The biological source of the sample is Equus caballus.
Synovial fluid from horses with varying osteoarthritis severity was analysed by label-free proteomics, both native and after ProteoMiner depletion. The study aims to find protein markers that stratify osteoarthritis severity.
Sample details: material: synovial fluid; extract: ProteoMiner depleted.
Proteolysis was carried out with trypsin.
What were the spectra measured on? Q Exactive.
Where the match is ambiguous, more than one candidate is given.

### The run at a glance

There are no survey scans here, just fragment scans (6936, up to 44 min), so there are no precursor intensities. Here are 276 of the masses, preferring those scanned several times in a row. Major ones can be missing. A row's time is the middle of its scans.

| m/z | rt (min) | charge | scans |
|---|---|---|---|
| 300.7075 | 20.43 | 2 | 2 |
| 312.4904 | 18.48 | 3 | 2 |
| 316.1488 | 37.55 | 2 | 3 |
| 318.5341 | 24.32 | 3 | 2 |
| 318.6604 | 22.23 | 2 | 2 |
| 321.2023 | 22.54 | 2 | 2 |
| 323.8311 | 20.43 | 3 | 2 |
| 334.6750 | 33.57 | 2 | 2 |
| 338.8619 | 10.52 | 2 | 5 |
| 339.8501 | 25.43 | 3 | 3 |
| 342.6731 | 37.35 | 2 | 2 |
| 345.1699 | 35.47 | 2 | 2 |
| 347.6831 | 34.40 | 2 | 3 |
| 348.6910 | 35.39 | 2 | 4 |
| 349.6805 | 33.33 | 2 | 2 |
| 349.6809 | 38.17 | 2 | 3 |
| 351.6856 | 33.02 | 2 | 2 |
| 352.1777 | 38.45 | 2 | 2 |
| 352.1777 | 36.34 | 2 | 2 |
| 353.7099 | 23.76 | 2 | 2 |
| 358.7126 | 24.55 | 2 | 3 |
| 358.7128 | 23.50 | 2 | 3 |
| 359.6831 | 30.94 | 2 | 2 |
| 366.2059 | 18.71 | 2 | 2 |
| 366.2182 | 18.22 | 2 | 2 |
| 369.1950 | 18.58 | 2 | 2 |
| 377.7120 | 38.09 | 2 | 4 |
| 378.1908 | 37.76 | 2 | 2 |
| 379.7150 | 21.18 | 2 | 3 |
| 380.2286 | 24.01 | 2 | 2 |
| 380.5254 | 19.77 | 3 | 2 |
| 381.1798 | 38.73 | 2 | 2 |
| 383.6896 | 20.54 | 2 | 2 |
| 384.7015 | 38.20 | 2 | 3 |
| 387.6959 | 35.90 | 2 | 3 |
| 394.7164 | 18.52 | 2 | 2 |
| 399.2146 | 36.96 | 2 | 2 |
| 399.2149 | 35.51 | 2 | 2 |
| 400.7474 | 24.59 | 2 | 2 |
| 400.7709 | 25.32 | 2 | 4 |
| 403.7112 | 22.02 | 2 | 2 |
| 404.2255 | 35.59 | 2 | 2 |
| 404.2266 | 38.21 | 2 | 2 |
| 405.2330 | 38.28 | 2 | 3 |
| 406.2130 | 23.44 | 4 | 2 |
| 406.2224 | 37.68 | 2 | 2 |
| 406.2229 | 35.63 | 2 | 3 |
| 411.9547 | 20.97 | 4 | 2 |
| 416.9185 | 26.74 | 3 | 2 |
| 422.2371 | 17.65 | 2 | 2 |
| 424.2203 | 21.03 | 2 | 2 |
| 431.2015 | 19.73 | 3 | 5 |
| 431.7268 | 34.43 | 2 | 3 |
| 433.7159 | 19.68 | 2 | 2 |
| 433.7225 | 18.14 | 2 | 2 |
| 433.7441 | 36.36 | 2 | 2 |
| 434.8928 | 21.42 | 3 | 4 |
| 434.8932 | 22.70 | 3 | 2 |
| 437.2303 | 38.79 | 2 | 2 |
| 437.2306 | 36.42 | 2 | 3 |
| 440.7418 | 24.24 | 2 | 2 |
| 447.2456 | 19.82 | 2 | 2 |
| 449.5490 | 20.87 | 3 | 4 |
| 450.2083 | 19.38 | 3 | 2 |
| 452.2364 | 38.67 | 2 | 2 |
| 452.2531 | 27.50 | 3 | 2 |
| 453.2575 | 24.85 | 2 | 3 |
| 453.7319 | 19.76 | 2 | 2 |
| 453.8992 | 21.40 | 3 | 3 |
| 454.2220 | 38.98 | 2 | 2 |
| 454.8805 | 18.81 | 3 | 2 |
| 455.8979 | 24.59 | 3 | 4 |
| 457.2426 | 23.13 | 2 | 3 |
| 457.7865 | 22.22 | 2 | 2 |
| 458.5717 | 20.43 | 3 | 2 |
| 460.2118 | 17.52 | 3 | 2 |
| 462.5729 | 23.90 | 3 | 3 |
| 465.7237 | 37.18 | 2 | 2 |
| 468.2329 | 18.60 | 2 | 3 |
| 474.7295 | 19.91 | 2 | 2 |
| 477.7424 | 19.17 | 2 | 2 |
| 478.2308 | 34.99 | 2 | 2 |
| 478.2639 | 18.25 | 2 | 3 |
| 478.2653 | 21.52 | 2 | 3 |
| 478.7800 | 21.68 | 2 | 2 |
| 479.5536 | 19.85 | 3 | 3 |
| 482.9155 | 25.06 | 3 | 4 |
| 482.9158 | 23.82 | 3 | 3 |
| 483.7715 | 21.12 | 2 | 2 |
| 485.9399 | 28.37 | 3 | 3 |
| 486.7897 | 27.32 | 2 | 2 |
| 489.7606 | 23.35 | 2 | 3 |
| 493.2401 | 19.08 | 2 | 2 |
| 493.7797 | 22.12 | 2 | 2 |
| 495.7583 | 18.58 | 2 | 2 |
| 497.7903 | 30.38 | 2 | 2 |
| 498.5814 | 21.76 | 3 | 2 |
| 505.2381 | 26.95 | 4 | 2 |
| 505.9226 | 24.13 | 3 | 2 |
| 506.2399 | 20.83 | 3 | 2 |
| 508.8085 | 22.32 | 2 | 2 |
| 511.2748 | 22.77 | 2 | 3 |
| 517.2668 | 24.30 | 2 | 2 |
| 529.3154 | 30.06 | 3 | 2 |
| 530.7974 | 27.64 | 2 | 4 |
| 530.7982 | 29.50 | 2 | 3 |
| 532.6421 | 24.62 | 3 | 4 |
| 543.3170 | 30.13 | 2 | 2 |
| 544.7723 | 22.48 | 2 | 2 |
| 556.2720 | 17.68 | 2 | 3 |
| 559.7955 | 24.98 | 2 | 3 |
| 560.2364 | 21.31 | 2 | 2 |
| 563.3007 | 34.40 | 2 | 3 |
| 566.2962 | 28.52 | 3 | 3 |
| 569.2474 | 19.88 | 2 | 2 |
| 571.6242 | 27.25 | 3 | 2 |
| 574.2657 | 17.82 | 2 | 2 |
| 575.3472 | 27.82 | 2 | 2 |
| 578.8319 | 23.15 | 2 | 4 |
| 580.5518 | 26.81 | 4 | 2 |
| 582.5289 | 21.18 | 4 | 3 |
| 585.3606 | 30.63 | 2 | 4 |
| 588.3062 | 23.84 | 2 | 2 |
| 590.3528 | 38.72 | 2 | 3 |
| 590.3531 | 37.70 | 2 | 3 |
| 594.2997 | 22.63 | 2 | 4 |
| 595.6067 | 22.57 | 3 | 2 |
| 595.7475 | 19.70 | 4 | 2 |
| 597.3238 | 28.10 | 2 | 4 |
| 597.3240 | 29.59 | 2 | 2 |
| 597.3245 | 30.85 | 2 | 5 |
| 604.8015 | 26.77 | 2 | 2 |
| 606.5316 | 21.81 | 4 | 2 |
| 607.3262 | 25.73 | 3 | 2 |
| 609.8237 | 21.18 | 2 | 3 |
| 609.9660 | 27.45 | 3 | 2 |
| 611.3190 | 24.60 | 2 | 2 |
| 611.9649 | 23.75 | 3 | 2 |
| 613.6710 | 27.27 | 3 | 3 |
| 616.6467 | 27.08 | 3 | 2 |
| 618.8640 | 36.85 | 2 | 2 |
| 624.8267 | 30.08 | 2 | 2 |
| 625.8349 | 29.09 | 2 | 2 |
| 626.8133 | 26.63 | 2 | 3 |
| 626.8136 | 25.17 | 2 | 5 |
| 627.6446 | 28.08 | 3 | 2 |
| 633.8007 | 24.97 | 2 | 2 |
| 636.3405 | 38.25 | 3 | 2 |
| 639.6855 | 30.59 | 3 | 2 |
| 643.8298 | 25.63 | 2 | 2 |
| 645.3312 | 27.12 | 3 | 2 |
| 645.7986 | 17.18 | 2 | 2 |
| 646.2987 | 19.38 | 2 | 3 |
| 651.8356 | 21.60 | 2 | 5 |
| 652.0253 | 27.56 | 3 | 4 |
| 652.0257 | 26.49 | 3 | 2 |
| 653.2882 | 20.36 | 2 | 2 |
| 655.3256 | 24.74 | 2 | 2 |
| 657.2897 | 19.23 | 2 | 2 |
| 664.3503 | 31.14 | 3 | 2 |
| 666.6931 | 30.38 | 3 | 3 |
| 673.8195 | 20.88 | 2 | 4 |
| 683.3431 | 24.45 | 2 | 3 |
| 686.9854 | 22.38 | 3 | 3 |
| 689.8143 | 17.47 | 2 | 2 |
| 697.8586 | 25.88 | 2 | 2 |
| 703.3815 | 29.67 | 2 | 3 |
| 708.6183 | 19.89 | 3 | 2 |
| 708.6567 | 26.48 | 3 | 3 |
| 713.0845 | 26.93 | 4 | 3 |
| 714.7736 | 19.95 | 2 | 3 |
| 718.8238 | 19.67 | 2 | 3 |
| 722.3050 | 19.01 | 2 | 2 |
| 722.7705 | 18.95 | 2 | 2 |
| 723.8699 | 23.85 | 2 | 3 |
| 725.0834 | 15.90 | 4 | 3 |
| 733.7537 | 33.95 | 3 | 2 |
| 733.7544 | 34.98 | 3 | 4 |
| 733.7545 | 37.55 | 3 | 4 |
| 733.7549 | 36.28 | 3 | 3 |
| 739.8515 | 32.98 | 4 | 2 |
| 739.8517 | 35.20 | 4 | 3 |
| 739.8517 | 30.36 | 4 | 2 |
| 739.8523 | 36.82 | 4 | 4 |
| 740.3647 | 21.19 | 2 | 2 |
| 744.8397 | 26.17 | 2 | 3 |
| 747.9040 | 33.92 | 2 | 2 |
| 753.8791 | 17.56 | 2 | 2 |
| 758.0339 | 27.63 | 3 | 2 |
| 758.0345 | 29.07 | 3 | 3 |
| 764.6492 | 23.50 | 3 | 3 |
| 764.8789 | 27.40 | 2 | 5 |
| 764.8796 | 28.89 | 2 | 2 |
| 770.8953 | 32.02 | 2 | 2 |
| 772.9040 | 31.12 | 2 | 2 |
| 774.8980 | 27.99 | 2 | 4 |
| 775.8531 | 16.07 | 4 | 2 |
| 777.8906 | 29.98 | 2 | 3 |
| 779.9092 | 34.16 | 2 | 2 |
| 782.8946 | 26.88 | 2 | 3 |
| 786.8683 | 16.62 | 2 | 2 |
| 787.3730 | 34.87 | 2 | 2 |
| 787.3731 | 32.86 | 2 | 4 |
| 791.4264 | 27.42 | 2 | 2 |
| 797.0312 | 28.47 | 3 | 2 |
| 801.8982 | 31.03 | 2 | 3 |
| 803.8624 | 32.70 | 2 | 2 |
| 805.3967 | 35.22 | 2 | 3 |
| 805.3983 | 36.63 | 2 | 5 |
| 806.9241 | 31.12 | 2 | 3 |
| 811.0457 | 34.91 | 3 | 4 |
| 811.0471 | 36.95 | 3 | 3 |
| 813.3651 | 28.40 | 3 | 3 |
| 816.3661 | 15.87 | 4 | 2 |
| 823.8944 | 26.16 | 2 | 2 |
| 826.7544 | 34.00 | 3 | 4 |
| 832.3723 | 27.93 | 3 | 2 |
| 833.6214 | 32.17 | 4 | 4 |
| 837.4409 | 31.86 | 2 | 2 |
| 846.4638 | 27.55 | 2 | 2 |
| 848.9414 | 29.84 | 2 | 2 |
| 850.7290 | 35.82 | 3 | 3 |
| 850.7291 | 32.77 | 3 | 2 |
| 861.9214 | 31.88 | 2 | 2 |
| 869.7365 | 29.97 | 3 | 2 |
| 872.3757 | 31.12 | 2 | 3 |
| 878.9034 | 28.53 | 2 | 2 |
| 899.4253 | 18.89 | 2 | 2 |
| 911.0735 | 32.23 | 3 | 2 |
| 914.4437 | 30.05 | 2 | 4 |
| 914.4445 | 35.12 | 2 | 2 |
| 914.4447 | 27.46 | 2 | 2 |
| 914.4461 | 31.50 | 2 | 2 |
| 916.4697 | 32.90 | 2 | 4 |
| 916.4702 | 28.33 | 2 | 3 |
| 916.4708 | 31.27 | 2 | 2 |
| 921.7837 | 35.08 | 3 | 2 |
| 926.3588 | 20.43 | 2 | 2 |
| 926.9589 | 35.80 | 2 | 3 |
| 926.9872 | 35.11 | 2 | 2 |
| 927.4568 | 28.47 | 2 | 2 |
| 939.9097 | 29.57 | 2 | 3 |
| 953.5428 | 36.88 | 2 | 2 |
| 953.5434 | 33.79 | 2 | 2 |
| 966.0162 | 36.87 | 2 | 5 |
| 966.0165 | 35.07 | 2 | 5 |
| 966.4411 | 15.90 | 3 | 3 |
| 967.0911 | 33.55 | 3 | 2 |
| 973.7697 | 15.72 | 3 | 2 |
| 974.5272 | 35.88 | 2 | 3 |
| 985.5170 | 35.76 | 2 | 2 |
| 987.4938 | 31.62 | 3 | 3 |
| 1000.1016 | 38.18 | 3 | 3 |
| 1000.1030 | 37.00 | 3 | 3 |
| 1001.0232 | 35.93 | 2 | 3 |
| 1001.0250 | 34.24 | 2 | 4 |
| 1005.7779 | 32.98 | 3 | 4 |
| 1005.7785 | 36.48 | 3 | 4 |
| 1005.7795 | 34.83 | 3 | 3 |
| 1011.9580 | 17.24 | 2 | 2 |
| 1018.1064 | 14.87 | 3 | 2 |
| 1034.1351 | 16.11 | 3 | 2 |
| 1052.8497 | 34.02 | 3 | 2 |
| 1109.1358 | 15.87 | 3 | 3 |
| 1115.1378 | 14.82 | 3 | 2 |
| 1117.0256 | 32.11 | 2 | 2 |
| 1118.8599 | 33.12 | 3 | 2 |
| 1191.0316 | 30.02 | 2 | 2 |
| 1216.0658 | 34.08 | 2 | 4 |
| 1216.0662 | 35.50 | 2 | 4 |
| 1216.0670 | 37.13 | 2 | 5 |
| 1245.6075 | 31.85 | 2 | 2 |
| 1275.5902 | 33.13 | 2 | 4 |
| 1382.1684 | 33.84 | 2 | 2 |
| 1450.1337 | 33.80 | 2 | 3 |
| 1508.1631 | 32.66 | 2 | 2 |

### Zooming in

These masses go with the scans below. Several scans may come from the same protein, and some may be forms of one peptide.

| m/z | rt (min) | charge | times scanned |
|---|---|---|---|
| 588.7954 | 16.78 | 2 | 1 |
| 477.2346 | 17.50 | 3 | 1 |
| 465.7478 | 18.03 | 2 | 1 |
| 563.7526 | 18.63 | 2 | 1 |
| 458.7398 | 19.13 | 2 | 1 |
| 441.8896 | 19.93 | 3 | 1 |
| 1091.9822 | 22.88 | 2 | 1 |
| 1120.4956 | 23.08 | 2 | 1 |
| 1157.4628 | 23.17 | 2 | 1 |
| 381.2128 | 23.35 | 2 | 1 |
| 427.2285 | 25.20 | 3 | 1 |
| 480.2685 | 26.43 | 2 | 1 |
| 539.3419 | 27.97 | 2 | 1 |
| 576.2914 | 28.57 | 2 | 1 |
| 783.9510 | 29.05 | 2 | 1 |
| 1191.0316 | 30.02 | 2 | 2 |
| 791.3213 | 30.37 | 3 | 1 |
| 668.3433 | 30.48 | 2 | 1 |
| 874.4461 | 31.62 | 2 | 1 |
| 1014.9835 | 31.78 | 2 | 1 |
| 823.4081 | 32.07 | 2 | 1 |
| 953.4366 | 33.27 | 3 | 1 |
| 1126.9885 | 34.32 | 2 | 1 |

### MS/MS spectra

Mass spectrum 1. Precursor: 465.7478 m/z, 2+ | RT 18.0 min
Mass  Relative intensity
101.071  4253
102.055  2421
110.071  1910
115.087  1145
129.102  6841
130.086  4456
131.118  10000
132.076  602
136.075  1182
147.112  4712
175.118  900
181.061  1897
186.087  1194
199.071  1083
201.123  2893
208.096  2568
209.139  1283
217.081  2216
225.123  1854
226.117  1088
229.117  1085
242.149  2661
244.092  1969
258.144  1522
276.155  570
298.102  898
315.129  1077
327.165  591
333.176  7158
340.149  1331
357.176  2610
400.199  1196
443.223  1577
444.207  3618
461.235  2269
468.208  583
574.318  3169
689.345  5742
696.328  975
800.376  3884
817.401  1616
Annotated peaks:
333.176 → y3
129.102 → y1-H2O
689.345 → y6
147.112 → y1
130.086 → y1-NH3
101.071 → immonium Q
800.376 → y7-NH3
444.207 → y4-NH3
574.318 → y5
201.123 → internal-DL-CO
242.149 → b2
357.176 → b3
102.055 → immonium E
461.235 → y4
244.092 → internal-QD
225.123 → b2-NH3
817.401 → y7
443.223 → y4-H2O
258.144 → y2-H2O
340.149 → b3-NH3
400.199 → y7-H2O^2
186.087 → internal-QG
229.117 → internal-DL
315.129 → internal-QGE
276.155 → y2
Suggested sequence: LQDLQGEK
Match probability: 0.99

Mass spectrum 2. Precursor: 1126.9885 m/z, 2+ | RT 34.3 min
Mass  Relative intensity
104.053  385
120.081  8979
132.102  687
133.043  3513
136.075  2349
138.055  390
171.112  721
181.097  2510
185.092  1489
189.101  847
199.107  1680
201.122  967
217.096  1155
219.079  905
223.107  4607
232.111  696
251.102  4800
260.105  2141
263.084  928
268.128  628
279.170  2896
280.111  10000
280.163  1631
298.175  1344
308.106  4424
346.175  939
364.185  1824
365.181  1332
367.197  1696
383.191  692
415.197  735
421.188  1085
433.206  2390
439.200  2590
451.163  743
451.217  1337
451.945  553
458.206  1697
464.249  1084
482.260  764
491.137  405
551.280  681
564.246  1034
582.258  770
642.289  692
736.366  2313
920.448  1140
Annotated peaks:
280.111 → internal-C[+57.0215]F-CO
120.081 → immonium F
251.102 → b2
223.107 → a2
308.106 → internal-C[+57.0215]F
133.043 → immonium C(cam)
279.170 → y2
439.200 → y3
181.097 → internal-PT-H2O
433.206 → b4-H2O
136.075 → immonium Y
736.366 → y6
260.105 → internal-VC[+57.0215]
364.185 → b3
458.206 → internal-PTVC[+57.0215]
199.107 → internal-PT
280.163 → internal-PTV-H2O
185.092 → internal-SP
298.175 → internal-PTV
451.217 → b4
920.448 → y8
421.188 → y3-H2O
564.246 → b5-H2O
201.122 → internal-LS
346.175 → b3-H2O
219.079 → internal-SM
582.258 → b5
482.260 → internal-PSPTV
171.112 → internal-PT-CO
232.111 → internal-VC[+57.0215]-CO
383.191 → internal-PSPT
642.289 → internal-PSPTVC[+57.0215]
132.102 → y1
104.053 → immonium M
Suggested sequence: SYLSMVGSC[+57.0215]C[+57.0215]TSPSPTVC[+57.0215]FL
Match probability: 0.90

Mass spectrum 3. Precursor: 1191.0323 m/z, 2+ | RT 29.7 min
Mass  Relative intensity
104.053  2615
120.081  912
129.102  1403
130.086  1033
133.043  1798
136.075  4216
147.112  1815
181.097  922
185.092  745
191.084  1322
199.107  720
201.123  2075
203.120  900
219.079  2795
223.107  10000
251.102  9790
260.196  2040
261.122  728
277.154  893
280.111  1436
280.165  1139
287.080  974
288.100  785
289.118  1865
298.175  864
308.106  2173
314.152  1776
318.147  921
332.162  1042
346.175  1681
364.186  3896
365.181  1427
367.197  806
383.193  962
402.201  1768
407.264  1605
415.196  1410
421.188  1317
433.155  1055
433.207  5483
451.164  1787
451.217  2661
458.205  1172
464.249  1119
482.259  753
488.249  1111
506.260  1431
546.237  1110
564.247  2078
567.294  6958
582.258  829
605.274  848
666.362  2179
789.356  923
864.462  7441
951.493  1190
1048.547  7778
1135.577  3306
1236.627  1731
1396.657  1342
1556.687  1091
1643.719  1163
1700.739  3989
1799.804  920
Relative to scan 2, this peptide measures about 128.09 Da heavier. Shared peaks include that scan's b2, b3, b4 and b5. Moved by the same mass: scan 2's y1 to 260.196 (y2 here), y2 to 407.264 (y3 here), y3 to 567.294 (y4 here), y6 to 864.462 (y7 here), y8 to 1048.547 (y9 here).
Annotated peaks:
223.107 → a2
251.102 → b2
1048.547 → y9
864.462 → y7
567.294 → y4
433.207 → b4-H2O
136.075 → immonium Y
1700.739 → y15
364.186 → b3
1135.577 → y10
219.079 → internal-SM
451.217 → b4
104.053 → immonium M
666.362 → y5
308.106 → internal-C[+57.0215]F
564.247 → b5-H2O
201.123 → internal-LS
260.196 → y2
147.112 → y1
133.043 → immonium C(cam)
314.152 → internal-LSM-H2O
1236.627 → y11
346.175 → b3-H2O
407.264 → y3
280.111 → internal-C[+57.0215]F-CO
129.102 → y1-H2O
1396.657 → y12
191.084 → internal-SM-CO
421.188 → internal-C[+57.0215]FL
951.493 → y8
458.205 → internal-PTVC[+57.0215]
1643.719 → y14
280.165 → internal-PTV-H2O
1556.687 → y13
332.162 → internal-LSM
130.086 → y1-NH3
383.193 → internal-PSPT
181.097 → internal-PT-H2O
318.147 → internal-SMV
1799.804 → y16
120.081 → immonium F
277.154 → internal-YL
298.175 → internal-PTV
605.274 → internal-PTVC[+57.0215]F
582.258 → b5
482.259 → internal-PSPTV
185.092 → internal-SP
199.107 → internal-PT
Suggested sequence: SYLSMVGSC[+57.0215]C[+57.0215]TSPSPTVC[+57.0215]FLK
Match probability: 0.99

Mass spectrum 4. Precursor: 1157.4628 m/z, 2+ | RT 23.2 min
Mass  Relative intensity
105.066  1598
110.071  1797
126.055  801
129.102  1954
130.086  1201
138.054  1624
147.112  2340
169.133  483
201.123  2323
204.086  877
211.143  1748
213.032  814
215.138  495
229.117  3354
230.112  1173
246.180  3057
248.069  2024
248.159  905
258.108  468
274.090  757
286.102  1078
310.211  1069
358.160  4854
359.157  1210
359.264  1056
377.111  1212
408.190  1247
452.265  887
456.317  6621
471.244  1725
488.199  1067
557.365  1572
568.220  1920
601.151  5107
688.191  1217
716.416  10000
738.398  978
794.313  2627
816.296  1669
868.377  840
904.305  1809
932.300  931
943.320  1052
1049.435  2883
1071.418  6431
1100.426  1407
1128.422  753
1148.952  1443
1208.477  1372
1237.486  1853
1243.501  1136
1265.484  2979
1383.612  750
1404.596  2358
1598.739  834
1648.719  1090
Annotated peaks:
601.151 → b5
1265.484 → b11
1049.435 → y9
794.313 → y6
147.112 → y1
248.069 → b2
129.102 → y1-H2O
568.220 → y4
1237.486 → a11
904.305 → a8
110.071 → immonium H
1148.952 → precursor-NH3^2
1100.426 → a10
408.190 → y3
377.111 → b3
130.086 → y1-NH3
932.300 → b8
248.159 → y2
1128.422 → b10
Suggested sequence: SC[+57.0215]ESDSPFPVHPGTPEC[+57.0215]C[+57.0215]TK + a sodium ion in place of a proton (+21.982 Da) (site open)
Match probability: 0.90

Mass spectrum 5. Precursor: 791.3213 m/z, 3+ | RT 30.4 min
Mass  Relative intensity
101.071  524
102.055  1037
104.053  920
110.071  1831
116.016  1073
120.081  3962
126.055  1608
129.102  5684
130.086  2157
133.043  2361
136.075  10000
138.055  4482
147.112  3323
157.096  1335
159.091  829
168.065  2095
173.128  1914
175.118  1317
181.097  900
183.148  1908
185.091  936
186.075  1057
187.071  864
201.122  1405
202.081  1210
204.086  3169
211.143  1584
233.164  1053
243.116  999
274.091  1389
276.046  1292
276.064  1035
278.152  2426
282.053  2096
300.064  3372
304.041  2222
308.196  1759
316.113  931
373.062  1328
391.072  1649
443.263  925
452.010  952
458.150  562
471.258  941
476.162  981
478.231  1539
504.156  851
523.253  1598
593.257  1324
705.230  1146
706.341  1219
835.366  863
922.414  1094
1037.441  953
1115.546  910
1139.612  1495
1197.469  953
Annotated peaks:
136.075 → immonium Y
129.102 → y1-H2O
147.112 → y1
278.152 → y2
133.043 → immonium C(cam)
304.041 → b2
130.086 → y1-NH3
308.196 → internal-PPL
391.072 → b3
478.231 → y4
373.062 → b3-H2O
593.257 → y5
276.046 → a2
706.341 → y6
705.230 → b6
922.414 → y8
116.016 → a1
102.055 → immonium E
476.162 → a4
1037.441 → y9
1197.469 → y10
471.258 → internal-PPLY
316.113 → internal-DAE
104.053 → immonium M
504.156 → b4
Suggested sequence: C[+39.9949]C[+57.0215]SINSPPLYC[+57.0215]DSEIDAEMK
Match probability: 0.90

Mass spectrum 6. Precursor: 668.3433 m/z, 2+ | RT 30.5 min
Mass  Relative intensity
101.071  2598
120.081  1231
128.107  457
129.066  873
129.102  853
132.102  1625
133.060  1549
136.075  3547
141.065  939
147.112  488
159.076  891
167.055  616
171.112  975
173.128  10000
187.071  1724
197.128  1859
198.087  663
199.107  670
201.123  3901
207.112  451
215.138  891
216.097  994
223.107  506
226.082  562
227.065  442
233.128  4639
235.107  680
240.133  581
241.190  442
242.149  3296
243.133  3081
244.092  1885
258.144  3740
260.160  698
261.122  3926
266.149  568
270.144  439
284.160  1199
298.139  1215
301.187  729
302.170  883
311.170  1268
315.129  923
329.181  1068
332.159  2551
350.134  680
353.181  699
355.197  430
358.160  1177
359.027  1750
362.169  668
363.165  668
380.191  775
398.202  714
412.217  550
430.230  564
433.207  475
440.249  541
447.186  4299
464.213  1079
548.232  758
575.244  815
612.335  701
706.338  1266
Annotated peaks:
173.128 → a2
447.186 → internal-PYAD
201.123 → b2
258.144 → b3
136.075 → immonium Y
242.149 → y2-H2O
243.133 → y2-NH3
101.071 → immonium Q
332.159 → internal-PYA
132.102 → y1
311.170 → b4-H2O
706.338 → y6
284.160 → internal-SLT-H2O
358.160 → y3-NH3
329.181 → b4
216.097 → internal-GAS
315.129 → internal-ADQ
302.170 → internal-SLT
575.244 → internal-PYADQ
301.187 → a4
398.202 → b5-H2O
612.335 → b7-H2O
260.160 → y2
350.134 → internal-YAD
362.169 → internal-TPY
198.087 → internal-GAS-H2O
240.133 → b3-H2O
433.207 → internal-TPYA
Suggested sequence: SLGASLTPYADQL
Match probability: 0.99

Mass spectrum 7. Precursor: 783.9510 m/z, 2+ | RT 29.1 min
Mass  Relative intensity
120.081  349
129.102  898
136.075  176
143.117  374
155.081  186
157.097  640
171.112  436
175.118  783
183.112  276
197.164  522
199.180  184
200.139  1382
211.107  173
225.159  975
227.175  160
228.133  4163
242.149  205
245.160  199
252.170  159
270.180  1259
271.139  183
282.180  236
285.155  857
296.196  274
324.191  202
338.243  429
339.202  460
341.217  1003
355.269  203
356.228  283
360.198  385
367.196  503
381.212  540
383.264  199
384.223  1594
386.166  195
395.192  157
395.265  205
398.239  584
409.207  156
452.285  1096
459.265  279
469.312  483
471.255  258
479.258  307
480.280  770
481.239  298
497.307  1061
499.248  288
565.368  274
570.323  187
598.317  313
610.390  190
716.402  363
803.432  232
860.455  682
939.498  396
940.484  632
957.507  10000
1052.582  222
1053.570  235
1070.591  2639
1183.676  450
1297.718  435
Annotated peaks:
957.507 → y10
228.133 → internal-IN
1070.591 → y11
384.223 → b4
200.139 → internal-IN-CO
270.180 → b3
497.307 → b5
341.217 → internal-INI
129.102 → a2
285.155 → internal-VGQ
175.118 → y1
480.280 → b5-NH3
860.455 → y9
157.097 → b2
940.484 → y10-NH3
398.239 → internal-LVGQ
367.196 → b4-NH3
469.312 → a5
1183.676 → y12
1297.718 → y13
939.498 → y10-H2O
360.198 → y3
716.402 → y7
479.258 → y10^2
499.248 → internal-PGSGSL
356.228 → a4
459.265 → y4
1053.570 → y11-NH3
803.432 → y8
1052.582 → y11-H2O
386.166 → internal-PGSGS
610.390 → b6
155.081 → internal-PG
199.180 → internal-IL-CO
227.175 → internal-IL
252.170 → b3-H2O
Suggested sequence: GVINILPGSGSLVGQR
Match probability: 0.99

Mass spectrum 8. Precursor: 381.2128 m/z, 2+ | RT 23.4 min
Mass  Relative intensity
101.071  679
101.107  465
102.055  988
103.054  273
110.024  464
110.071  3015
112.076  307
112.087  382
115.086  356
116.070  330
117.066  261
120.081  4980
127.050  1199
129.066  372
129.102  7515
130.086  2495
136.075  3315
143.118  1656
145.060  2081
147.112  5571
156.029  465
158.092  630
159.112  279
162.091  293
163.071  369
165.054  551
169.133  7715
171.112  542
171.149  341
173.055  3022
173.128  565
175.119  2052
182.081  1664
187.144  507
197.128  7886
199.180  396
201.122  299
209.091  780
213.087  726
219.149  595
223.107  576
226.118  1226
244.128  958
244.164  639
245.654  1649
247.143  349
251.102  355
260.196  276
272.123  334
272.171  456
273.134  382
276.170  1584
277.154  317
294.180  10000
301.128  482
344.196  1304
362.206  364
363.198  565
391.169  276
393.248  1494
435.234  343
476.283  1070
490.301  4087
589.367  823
Annotated peaks:
294.180 → y2
129.102 → y1-H2O
147.112 → y1
120.081 → immonium F
490.301 → y4
173.055 → b2
130.086 → y1-NH3
145.060 → a2
245.654 → y4^2
276.170 → y2-H2O
393.248 → y3
344.196 → internal-PVF
244.128 → a3
589.367 → y5
101.107 → immonium K
272.123 → b3
277.154 → y2-NH3
Suggested sequence: DGVPVFK
Match probability: 0.98

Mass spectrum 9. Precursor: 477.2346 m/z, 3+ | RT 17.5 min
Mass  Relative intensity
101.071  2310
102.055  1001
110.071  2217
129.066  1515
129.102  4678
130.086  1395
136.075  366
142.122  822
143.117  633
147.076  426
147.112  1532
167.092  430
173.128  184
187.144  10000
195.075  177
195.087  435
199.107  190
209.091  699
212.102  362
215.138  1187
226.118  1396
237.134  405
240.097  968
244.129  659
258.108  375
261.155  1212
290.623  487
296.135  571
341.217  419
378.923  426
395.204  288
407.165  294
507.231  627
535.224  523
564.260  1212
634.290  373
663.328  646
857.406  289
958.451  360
Annotated peaks:
187.144 → a2
129.102 → y1-H2O
101.071 → immonium Q
110.071 → immonium H
147.112 → y1
130.086 → y1-NH3
261.155 → y2
564.260 → y5
215.138 → b2
102.055 → immonium E
240.097 → internal-EQ-H2O
244.129 → y2-NH3
663.328 → y6
296.135 → internal-TGH
195.087 → internal-GH
167.092 → internal-GH-CO
237.134 → internal-HV
258.108 → internal-EQ
958.451 → y9
857.406 → y8
395.204 → internal-TGHV
Suggested sequence: TLEQTGHVSSENK
Match probability: 0.99

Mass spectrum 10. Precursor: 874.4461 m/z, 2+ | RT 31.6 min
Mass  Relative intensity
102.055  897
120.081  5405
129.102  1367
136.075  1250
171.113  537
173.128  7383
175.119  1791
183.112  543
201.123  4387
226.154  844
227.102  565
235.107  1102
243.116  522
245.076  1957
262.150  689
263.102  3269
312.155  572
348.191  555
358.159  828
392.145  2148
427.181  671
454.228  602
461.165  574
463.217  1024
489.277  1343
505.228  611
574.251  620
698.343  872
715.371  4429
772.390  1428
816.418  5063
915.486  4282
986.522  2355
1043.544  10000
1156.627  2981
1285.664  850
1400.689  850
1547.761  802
Annotated peaks:
1043.544 → y10
173.128 → a2
120.081 → immonium F
816.418 → y7
715.371 → y6
201.123 → b2
915.486 → y8
263.102 → internal-FD
1156.627 → y11
986.522 → y9
392.145 → internal-FDE
245.076 → internal-DE
175.119 → y1
489.277 → y4
235.107 → internal-FD-CO
463.217 → b4
102.055 → immonium E
698.343 → y6-NH3
1285.664 → y12
1400.689 → y13
358.159 → internal-DEL
1547.761 → y14
262.150 → y2
574.251 → b5-H2O
505.228 → internal-IFDE
454.228 → internal-PENL
227.102 → internal-PE
348.191 → b3
183.112 → b2-H2O
171.113 → internal-LG
Suggested sequence: SIFDELGAVTPENLSR
Match probability: 0.99

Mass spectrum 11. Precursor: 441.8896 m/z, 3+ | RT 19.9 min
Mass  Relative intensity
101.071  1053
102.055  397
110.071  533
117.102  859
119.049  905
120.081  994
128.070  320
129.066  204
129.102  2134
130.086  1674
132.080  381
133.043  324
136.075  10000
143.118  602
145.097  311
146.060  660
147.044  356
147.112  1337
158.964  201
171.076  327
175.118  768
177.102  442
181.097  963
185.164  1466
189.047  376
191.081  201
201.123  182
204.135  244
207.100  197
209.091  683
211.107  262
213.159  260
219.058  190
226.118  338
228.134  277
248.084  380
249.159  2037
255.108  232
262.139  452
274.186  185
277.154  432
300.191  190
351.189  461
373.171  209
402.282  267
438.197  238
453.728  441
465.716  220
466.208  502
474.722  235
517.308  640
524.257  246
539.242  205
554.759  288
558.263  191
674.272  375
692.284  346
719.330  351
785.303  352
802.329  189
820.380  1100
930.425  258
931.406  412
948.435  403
Annotated peaks:
136.075 → immonium Y
129.102 → y1-H2O
249.159 → a2
130.086 → y1-NH3
185.164 → internal-LV-CO
147.112 → y1
820.380 → y7
101.071 → immonium Q
466.208 → y8-NH3^2
262.139 → y2
277.154 → b2
931.406 → y8-NH3
948.435 → y8
102.055 → immonium E
719.330 → y6
228.134 → internal-VQ
213.159 → internal-LV
930.425 → y8-H2O
524.257 → y9^2
474.722 → y8^2
465.716 → y8-H2O^2
373.171 → y3-H2O
Suggested sequence: YLVQTGRDEDK
Match probability: 0.99

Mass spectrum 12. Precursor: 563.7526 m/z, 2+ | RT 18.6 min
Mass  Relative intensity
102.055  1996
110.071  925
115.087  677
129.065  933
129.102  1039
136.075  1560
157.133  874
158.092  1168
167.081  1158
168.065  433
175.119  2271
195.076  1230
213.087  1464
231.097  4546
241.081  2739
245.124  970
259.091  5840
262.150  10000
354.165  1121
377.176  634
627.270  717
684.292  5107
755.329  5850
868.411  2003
Annotated peaks:
262.150 → y2
755.329 → y7
259.091 → b2
684.292 → y6
231.097 → a2
241.081 → b2-H2O
175.119 → y1
868.411 → y8
102.055 → a1
136.075 → immonium Y
158.092 → y1-NH3
354.165 → b3-H2O
245.124 → y2-NH3
129.065 → internal-AG
627.270 → y5
377.176 → y3
Suggested sequence: EEIAGSYDSR
Match probability: 0.99

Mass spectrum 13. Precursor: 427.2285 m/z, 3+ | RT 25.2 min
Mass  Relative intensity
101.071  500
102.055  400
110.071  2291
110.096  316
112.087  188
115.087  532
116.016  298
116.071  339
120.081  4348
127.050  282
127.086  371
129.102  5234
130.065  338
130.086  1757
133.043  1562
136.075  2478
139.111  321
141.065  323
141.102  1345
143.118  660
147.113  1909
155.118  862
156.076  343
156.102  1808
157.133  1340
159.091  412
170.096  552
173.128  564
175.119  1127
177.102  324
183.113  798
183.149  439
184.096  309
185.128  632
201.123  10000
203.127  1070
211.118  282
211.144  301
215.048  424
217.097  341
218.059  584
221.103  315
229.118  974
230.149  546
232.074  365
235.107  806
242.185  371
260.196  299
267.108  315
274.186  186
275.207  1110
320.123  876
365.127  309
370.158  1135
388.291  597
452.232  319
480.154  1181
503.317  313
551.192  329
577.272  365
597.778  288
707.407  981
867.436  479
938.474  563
Annotated peaks:
201.123 → a2
129.102 → y1-H2O
120.081 → immonium F
147.113 → y1
130.086 → y1-NH3
133.043 → immonium C(cam)
480.154 → internal-C[+57.0215]GFD
275.207 → y2
707.407 → y6
229.118 → b2
320.123 → internal-GFD
388.291 → y3
938.474 → y8
867.436 → y7
503.317 → y4
365.127 → internal-C[+57.0215]GF
Suggested sequence: DIIAC[+57.0215]GFDIKK
Match probability: 0.99

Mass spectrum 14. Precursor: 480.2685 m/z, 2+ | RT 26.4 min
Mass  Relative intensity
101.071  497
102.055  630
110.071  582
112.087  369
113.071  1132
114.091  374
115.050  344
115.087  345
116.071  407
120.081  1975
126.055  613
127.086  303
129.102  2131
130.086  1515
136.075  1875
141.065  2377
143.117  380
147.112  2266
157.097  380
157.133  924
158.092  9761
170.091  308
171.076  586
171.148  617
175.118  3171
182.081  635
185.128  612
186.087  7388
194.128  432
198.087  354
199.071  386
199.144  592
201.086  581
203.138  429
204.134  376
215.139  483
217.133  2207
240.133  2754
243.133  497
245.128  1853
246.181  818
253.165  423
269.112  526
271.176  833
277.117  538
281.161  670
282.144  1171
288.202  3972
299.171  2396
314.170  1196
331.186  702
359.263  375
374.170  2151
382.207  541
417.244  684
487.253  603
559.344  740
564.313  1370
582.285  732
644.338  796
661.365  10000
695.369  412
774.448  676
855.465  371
Annotated peaks:
661.365 → y5
158.092 → a2
186.087 → b2
288.202 → y2
175.118 → y1
299.171 → b3
217.133 → internal-PF-CO
374.170 → internal-PFE
120.081 → immonium F
245.128 → internal-PF
564.313 → y4
282.144 → b3-NH3
157.133 → internal-AI-CO
271.176 → a3
644.338 → y5-NH3
331.186 → y5^2
417.244 → y3
774.448 → y6
281.161 → b3-H2O
102.055 → immonium E
185.128 → internal-AI
487.253 → internal-IPFE
277.117 → internal-FE
243.133 → internal-EL
215.139 → internal-EL-CO
112.087 → immonium R-NH3
Suggested sequence: NAIPFELR
Match probability: 0.99

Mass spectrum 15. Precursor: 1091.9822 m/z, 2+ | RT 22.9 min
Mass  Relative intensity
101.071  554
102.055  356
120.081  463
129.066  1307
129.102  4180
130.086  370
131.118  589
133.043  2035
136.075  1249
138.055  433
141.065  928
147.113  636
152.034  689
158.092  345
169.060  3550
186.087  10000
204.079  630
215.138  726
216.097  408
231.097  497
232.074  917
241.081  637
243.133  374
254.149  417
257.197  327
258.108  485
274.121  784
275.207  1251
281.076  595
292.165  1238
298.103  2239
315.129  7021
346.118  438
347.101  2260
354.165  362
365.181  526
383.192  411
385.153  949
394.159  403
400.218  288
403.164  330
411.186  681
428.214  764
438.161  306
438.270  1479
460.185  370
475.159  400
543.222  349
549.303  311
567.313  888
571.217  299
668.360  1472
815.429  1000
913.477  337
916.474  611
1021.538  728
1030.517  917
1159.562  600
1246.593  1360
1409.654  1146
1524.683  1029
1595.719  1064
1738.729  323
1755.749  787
Annotated peaks:
186.087 → b2
315.129 → b3
129.102 → y1-H2O
169.060 → b2-NH3
347.101 → internal-C[+57.0215]AD
298.103 → b3-NH3
133.043 → immonium C(cam)
438.270 → y3
668.360 → y5
1246.593 → y10
275.207 → y2
136.075 → immonium Y
292.165 → internal-YK
1409.654 → y11
1595.719 → y13
1524.683 → y12
815.429 → y6
385.153 → internal-ELC[+57.0215]-H2O
1030.517 → y8
232.074 → internal-C[+57.0215]A
567.313 → y4
1755.749 → y14
274.121 → internal-LC[+57.0215]
428.214 → b4
215.138 → internal-EL-CO
411.186 → b4-NH3
147.113 → y1
204.079 → internal-C[+57.0215]A-CO
916.474 → y7
1159.562 → y9
101.071 → immonium Q
231.097 → internal-TE
258.108 → internal-QE
120.081 → immonium F
216.097 → internal-NT
394.159 → internal-TEY
243.133 → internal-EL
130.086 → y1-NH3
460.185 → internal-LC[+57.0215]AD
102.055 → immonium E
158.092 → a2
403.164 → internal-ELC[+57.0215]
257.197 → y2-H2O
1738.729 → y14-NH3
549.303 → y4-H2O
571.217 → b5-NH3
400.218 → a4
Suggested sequence: GQELC[+57.0215]ADYSENTFTEYKK
Match probability: 0.99

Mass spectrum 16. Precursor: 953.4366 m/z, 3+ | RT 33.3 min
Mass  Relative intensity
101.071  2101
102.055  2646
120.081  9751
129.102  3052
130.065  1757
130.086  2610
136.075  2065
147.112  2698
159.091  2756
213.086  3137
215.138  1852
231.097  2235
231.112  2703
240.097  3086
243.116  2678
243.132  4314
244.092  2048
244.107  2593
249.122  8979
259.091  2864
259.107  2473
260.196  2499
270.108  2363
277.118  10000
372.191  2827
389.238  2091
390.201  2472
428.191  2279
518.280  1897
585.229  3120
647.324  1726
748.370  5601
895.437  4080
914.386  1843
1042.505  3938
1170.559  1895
Annotated peaks:
277.118 → b2
120.081 → immonium F
249.122 → a2
748.370 → y6
243.132 → internal-LE
895.437 → y7
1042.505 → y8
213.086 → internal-PD
585.229 → internal-PDGWE
129.102 → y1-H2O
259.091 → internal-EE
372.191 → b3-H2O
159.091 → immonium W
147.112 → y1
102.055 → a1
130.086 → y1-NH3
244.107 → internal-GW
260.196 → y2
259.107 → b2-H2O
390.201 → b3
270.108 → internal-PDG
231.097 → internal-ET
101.071 → immonium Q
389.238 → y3
244.092 → internal-DQ
518.280 → y4
1170.559 → y9
215.138 → internal-TL
647.324 → y5
Suggested sequence: EFLEPDGWETLDQQQFFTEEELK
Match probability: 0.99

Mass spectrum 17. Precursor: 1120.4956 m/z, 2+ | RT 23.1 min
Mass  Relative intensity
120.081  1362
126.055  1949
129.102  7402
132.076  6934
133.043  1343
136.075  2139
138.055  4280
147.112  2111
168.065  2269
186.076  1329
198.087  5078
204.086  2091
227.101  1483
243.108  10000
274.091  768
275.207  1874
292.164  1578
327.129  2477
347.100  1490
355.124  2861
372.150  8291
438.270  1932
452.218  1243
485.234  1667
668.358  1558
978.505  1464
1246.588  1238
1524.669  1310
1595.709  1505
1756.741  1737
Against scan 15, this peptide measures about 57.03 Da heavier. Recurring here: that scan's y1, y2, y3, y5, y10, y12 and y13. Moved by the same mass: scan 15's b2 to 243.108, b3 to 372.150, b4 to 485.234.
Annotated peaks:
243.108 → b2
372.150 → b3
129.102 → y1-H2O
355.124 → b3-NH3
136.075 → immonium Y
147.112 → y1
438.270 → y3
275.207 → y2
485.234 → b4
292.164 → internal-YK
668.358 → y5
1595.709 → y13
347.100 → internal-C[+57.0215]AD
120.081 → immonium F
133.043 → immonium C(cam)
1524.669 → y12
1246.588 → y10
Suggested sequence: [+57.0215]-GQELC[+57.0215]ADYSENTFTEYKK
Match probability: 0.65
Competing matches: something else - 0.35

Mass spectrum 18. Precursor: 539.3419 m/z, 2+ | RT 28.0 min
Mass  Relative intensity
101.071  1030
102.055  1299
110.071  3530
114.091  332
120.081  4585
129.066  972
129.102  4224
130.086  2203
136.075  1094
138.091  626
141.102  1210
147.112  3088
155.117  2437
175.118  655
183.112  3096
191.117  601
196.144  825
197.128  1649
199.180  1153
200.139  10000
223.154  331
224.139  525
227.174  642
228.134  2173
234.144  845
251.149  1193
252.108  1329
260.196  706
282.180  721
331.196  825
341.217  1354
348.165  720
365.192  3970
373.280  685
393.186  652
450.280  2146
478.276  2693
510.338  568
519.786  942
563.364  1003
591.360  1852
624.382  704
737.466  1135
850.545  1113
Annotated peaks:
200.139 → a2
129.102 → y1-H2O
365.192 → internal-LNH
110.071 → immonium H
147.112 → y1
478.276 → internal-LLNH
130.086 → y1-NH3
228.134 → b2
341.217 → b3
737.466 → y6
850.545 → y7
260.196 → y2
624.382 → y5
373.280 → y3
510.338 → y4
Suggested sequence: NLLLNHIIK
Match probability: 0.99

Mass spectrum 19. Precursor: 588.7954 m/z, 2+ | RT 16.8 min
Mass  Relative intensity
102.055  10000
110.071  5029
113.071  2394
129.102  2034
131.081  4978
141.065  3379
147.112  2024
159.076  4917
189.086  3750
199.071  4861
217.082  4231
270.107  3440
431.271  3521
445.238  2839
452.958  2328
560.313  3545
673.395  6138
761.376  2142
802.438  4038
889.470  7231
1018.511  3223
Annotated peaks:
102.055 → immonium E
889.470 → y7
673.395 → y5
131.081 → a2
159.076 → b2
199.071 → internal-SE-H2O
217.082 → internal-SE
802.438 → y6
189.086 → internal-SE-CO
560.313 → y4
431.271 → y3
270.107 → b3-H2O
141.065 → b2-H2O
1018.511 → y8
445.238 → y7^2
129.102 → y1-H2O
147.112 → y1
Suggested sequence: ASESELERQK
Match probability: 0.99

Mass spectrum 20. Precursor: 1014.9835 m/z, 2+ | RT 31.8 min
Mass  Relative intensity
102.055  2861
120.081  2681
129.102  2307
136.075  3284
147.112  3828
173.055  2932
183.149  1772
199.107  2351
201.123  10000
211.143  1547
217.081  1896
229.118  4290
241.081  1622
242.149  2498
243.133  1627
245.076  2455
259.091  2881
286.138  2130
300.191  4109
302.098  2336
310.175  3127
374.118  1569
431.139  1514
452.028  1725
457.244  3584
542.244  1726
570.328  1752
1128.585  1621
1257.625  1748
Annotated peaks:
201.123 → a2
229.118 → b2
147.112 → y1
457.244 → y3
136.075 → immonium Y
310.175 → y2
173.055 → internal-GD
259.091 → internal-EE
102.055 → immonium E
120.081 → immonium F
242.149 → internal-IQ
245.076 → internal-DE
302.098 → internal-GDE
129.102 → y1-H2O
286.138 → b3
217.081 → internal-SE
570.328 → y4
1257.625 → y10
243.133 → internal-EI
241.081 → internal-EE-H2O
1128.585 → y9
374.118 → internal-DEE
431.139 → internal-GDEE
Suggested sequence: DLGDEEIETSEIQIFYK
Match probability: 0.99

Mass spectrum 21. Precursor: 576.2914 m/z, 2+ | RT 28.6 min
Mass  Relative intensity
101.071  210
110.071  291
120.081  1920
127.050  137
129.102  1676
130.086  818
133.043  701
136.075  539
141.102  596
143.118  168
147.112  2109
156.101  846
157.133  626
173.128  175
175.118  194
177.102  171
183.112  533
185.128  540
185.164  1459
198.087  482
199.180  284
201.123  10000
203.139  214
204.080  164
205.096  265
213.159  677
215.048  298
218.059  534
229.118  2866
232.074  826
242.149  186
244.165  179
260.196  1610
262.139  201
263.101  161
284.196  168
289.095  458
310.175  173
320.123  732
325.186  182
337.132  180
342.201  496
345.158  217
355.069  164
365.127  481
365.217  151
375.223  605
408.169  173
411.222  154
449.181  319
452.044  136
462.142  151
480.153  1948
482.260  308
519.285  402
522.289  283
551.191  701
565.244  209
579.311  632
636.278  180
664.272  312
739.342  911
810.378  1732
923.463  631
Relative to scan 13, this peptide measures about 128.10 Da lighter. The peaks in common include that scan's b2 and y1. Moved by the same mass: that scan's y3 to 260.196 (y2 here), y4 to 375.223 (y3 here), y6 to 579.311 (y5 here), y7 to 739.342 (y6 here), y8 to 810.378 (y7 here).
Annotated peaks:
201.123 → a2
229.118 → b2
147.112 → y1
480.153 → internal-C[+57.0215]GFD
120.081 → immonium F
810.378 → y7
129.102 → y1-H2O
260.196 → y2
739.342 → y6
232.074 → internal-AC[+57.0215]
130.086 → y1-NH3
320.123 → internal-GFD
133.043 → immonium C(cam)
579.311 → y5
923.463 → y8
157.133 → internal-IA-CO
375.223 → y3
185.128 → internal-IA
218.059 → internal-C[+57.0215]G
342.201 → b3
365.127 → internal-C[+57.0215]GF
289.095 → internal-AC[+57.0215]G
522.289 → y4
205.096 → internal-GF
345.158 → internal-IAC[+57.0215]
177.102 → internal-GF-CO
204.080 → internal-AC[+57.0215]-CO
263.101 → internal-FD
Suggested sequence: DIIAC[+57.0215]GFDIK
Match probability: 0.99

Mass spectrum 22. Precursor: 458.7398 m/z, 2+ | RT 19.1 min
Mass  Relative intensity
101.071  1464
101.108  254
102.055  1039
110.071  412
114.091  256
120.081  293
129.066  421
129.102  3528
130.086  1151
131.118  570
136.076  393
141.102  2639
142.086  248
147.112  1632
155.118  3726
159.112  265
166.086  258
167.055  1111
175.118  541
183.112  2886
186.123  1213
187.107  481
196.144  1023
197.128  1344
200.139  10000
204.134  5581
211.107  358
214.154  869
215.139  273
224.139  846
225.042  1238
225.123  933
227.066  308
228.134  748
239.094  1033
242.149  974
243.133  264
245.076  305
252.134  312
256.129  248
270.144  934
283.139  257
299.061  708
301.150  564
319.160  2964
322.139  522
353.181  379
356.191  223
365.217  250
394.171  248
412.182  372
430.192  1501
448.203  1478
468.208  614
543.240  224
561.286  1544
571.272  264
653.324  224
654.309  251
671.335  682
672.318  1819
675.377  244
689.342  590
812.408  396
Annotated peaks:
200.139 → a2
204.134 → y2
129.102 → y1-H2O
319.160 → y3
672.318 → y6-NH3
147.112 → y1
561.286 → y5
430.192 → y4-H2O
448.203 → y4
101.071 → immonium Q
186.123 → y2-H2O
130.086 → y1-NH3
102.055 → immonium E
242.149 → internal-IQ
225.123 → internal-LE-H2O
214.154 → internal-IQ-CO
228.134 → b2
671.335 → y6-H2O
689.342 → y6
301.150 → y3-H2O
187.107 → y2-NH3
211.107 → b2-NH3
227.066 → internal-ED-H2O
245.076 → internal-ED
215.139 → internal-LE-CO
243.133 → internal-LE
101.108 → immonium K
356.191 → b3
Suggested sequence: NIQLEDGK
Match probability: 0.85
Competing matches: NLQLEDGK - 0.10
Leucine and isoleucine cannot be told apart here.

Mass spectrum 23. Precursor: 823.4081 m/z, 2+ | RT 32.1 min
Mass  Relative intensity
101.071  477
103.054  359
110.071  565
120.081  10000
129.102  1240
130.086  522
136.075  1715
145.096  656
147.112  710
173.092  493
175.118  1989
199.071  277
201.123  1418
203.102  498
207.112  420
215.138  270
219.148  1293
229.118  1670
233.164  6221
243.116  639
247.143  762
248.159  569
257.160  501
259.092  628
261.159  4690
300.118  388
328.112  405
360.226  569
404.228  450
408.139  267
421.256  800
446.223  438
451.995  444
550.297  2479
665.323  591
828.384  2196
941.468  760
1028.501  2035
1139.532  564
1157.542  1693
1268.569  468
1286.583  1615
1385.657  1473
Annotated peaks:
120.081 → immonium F
233.164 → a2
261.159 → b2
550.297 → y4
828.384 → y6
1028.501 → y8
175.118 → y1
136.075 → immonium Y
1157.542 → y9
229.118 → internal-VE
1286.583 → y10
1385.657 → y11
201.123 → internal-SI
219.148 → internal-FV-CO
421.256 → y3
247.143 → internal-FV
941.468 → y7
259.092 → internal-EE
665.323 → y5
360.226 → b3
1139.532 → y9-H2O
257.160 → y2-NH3
1268.569 → y10-H2O
404.228 → y3-NH3
408.139 → internal-YDE
Suggested sequence: LFVEESIYDEFVR
Match probability: 0.99

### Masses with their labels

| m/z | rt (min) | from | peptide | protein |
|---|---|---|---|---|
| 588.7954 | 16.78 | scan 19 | ASESELERQK | PLEC |
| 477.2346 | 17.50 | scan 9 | TLEQTGHVSSENK | IQGAP2 |
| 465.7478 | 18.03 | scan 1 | LQDLQGEK | DIAPH1 |
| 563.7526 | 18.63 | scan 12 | EEIAGSYDSR | DIAPH1 |
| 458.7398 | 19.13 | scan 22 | NIQLEDGK | ALDH1L1 |
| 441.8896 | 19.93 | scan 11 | YLVQTGRDEDK | ACO1 |
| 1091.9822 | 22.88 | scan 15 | GQELC[+57.0215]ADYSENTFTEYKK | Vitamin D-binding protein (F6T0P6) |
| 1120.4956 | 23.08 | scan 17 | [+57.0215]-GQELC[+57.0215]ADYSENTFTEYKK (uncertain) | Vitamin D-binding protein (F6T0P6), if the peptide is right |
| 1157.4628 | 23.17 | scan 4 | SC[+57.0215]ESDSPFPVHPGTPEC[+57.0215]C[+57.0215]TK plus a sodium ion in place of a proton (+21.982 Da), site not determined | Vitamin D-binding protein (F6T0P6) |
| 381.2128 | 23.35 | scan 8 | DGVPVFK | ALDH1L1 |
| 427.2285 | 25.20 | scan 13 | DIIAC[+57.0215]GFDIKK | WARS1 |
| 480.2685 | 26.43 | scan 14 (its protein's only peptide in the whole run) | NAIPFELR | glutathione transferase (A0A5F5PNV1) (rests on one peptide) |
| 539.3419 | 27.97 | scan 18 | NLLLNHIIK | TGFBI |
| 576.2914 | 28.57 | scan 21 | DIIAC[+57.0215]GFDIK | WARS1 |
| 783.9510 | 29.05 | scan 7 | GVINILPGSGSLVGQR | ALDH1L1 |
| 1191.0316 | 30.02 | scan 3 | SYLSMVGSC[+57.0215]C[+57.0215]TSPSPTVC[+57.0215]FLK | Vitamin D-binding protein (F6T0P6) |
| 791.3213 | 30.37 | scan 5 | C[+39.9949]C[+57.0215]SINSPPLYC[+57.0215]DSEIDAEMK | Vitamin D-binding protein (F6T0P6) |
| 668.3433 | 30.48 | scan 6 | SLGASLTPYADQL | APOA4 |
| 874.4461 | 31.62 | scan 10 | SIFDELGAVTPENLSR | RIGI |
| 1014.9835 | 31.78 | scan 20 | DLGDEEIETSEIQIFYK | RIGI |
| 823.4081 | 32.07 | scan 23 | LFVEESIYDEFVR | ALDH1A1 |
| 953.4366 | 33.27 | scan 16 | EFLEPDGWETLDQQQFFTEEELK | NUCB2 |
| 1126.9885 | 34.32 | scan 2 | SYLSMVGSC[+57.0215]C[+57.0215]TSPSPTVC[+57.0215]FL | Vitamin D-binding protein (F6T0P6) |

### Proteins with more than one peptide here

- Scans 1 and 12: 2 peptides of Protein diaphanous homolog 1 (DIAPH1, F6Y6I7). These scans cover residues 194-203 and 504-511 of its 1300 residues.
- Scans 2, 3, 4, 5 and 15: 5 peptides of Vitamin D-binding protein (GC, F6T0P6). These scans cover residues 109-128, 195-215, 417-434 and 466-485 of its 488 residues. Scan 17 may belong here too.
- Scans 7, 8 and 22: 3 peptides of 10-formyltetrahydrofolate dehydrogenase (ALDH1L1, H9H007). These scans cover residues 49-55, 303-310 and 633-648 of its 914 residues.
- Scans 10 and 20: 2 peptides of Antiviral innate immune response receptor RIG-I (RIGI, A0A9L0TQS8). These scans cover residues 295-311 and 579-594 of its 1021 residues.
- Scans 13 and 21: 2 peptides of Tryptophan--tRNA ligase, cytoplasmic (WARS1, A0A9L0R368). These scans cover residues 216-226 of its 466 residues.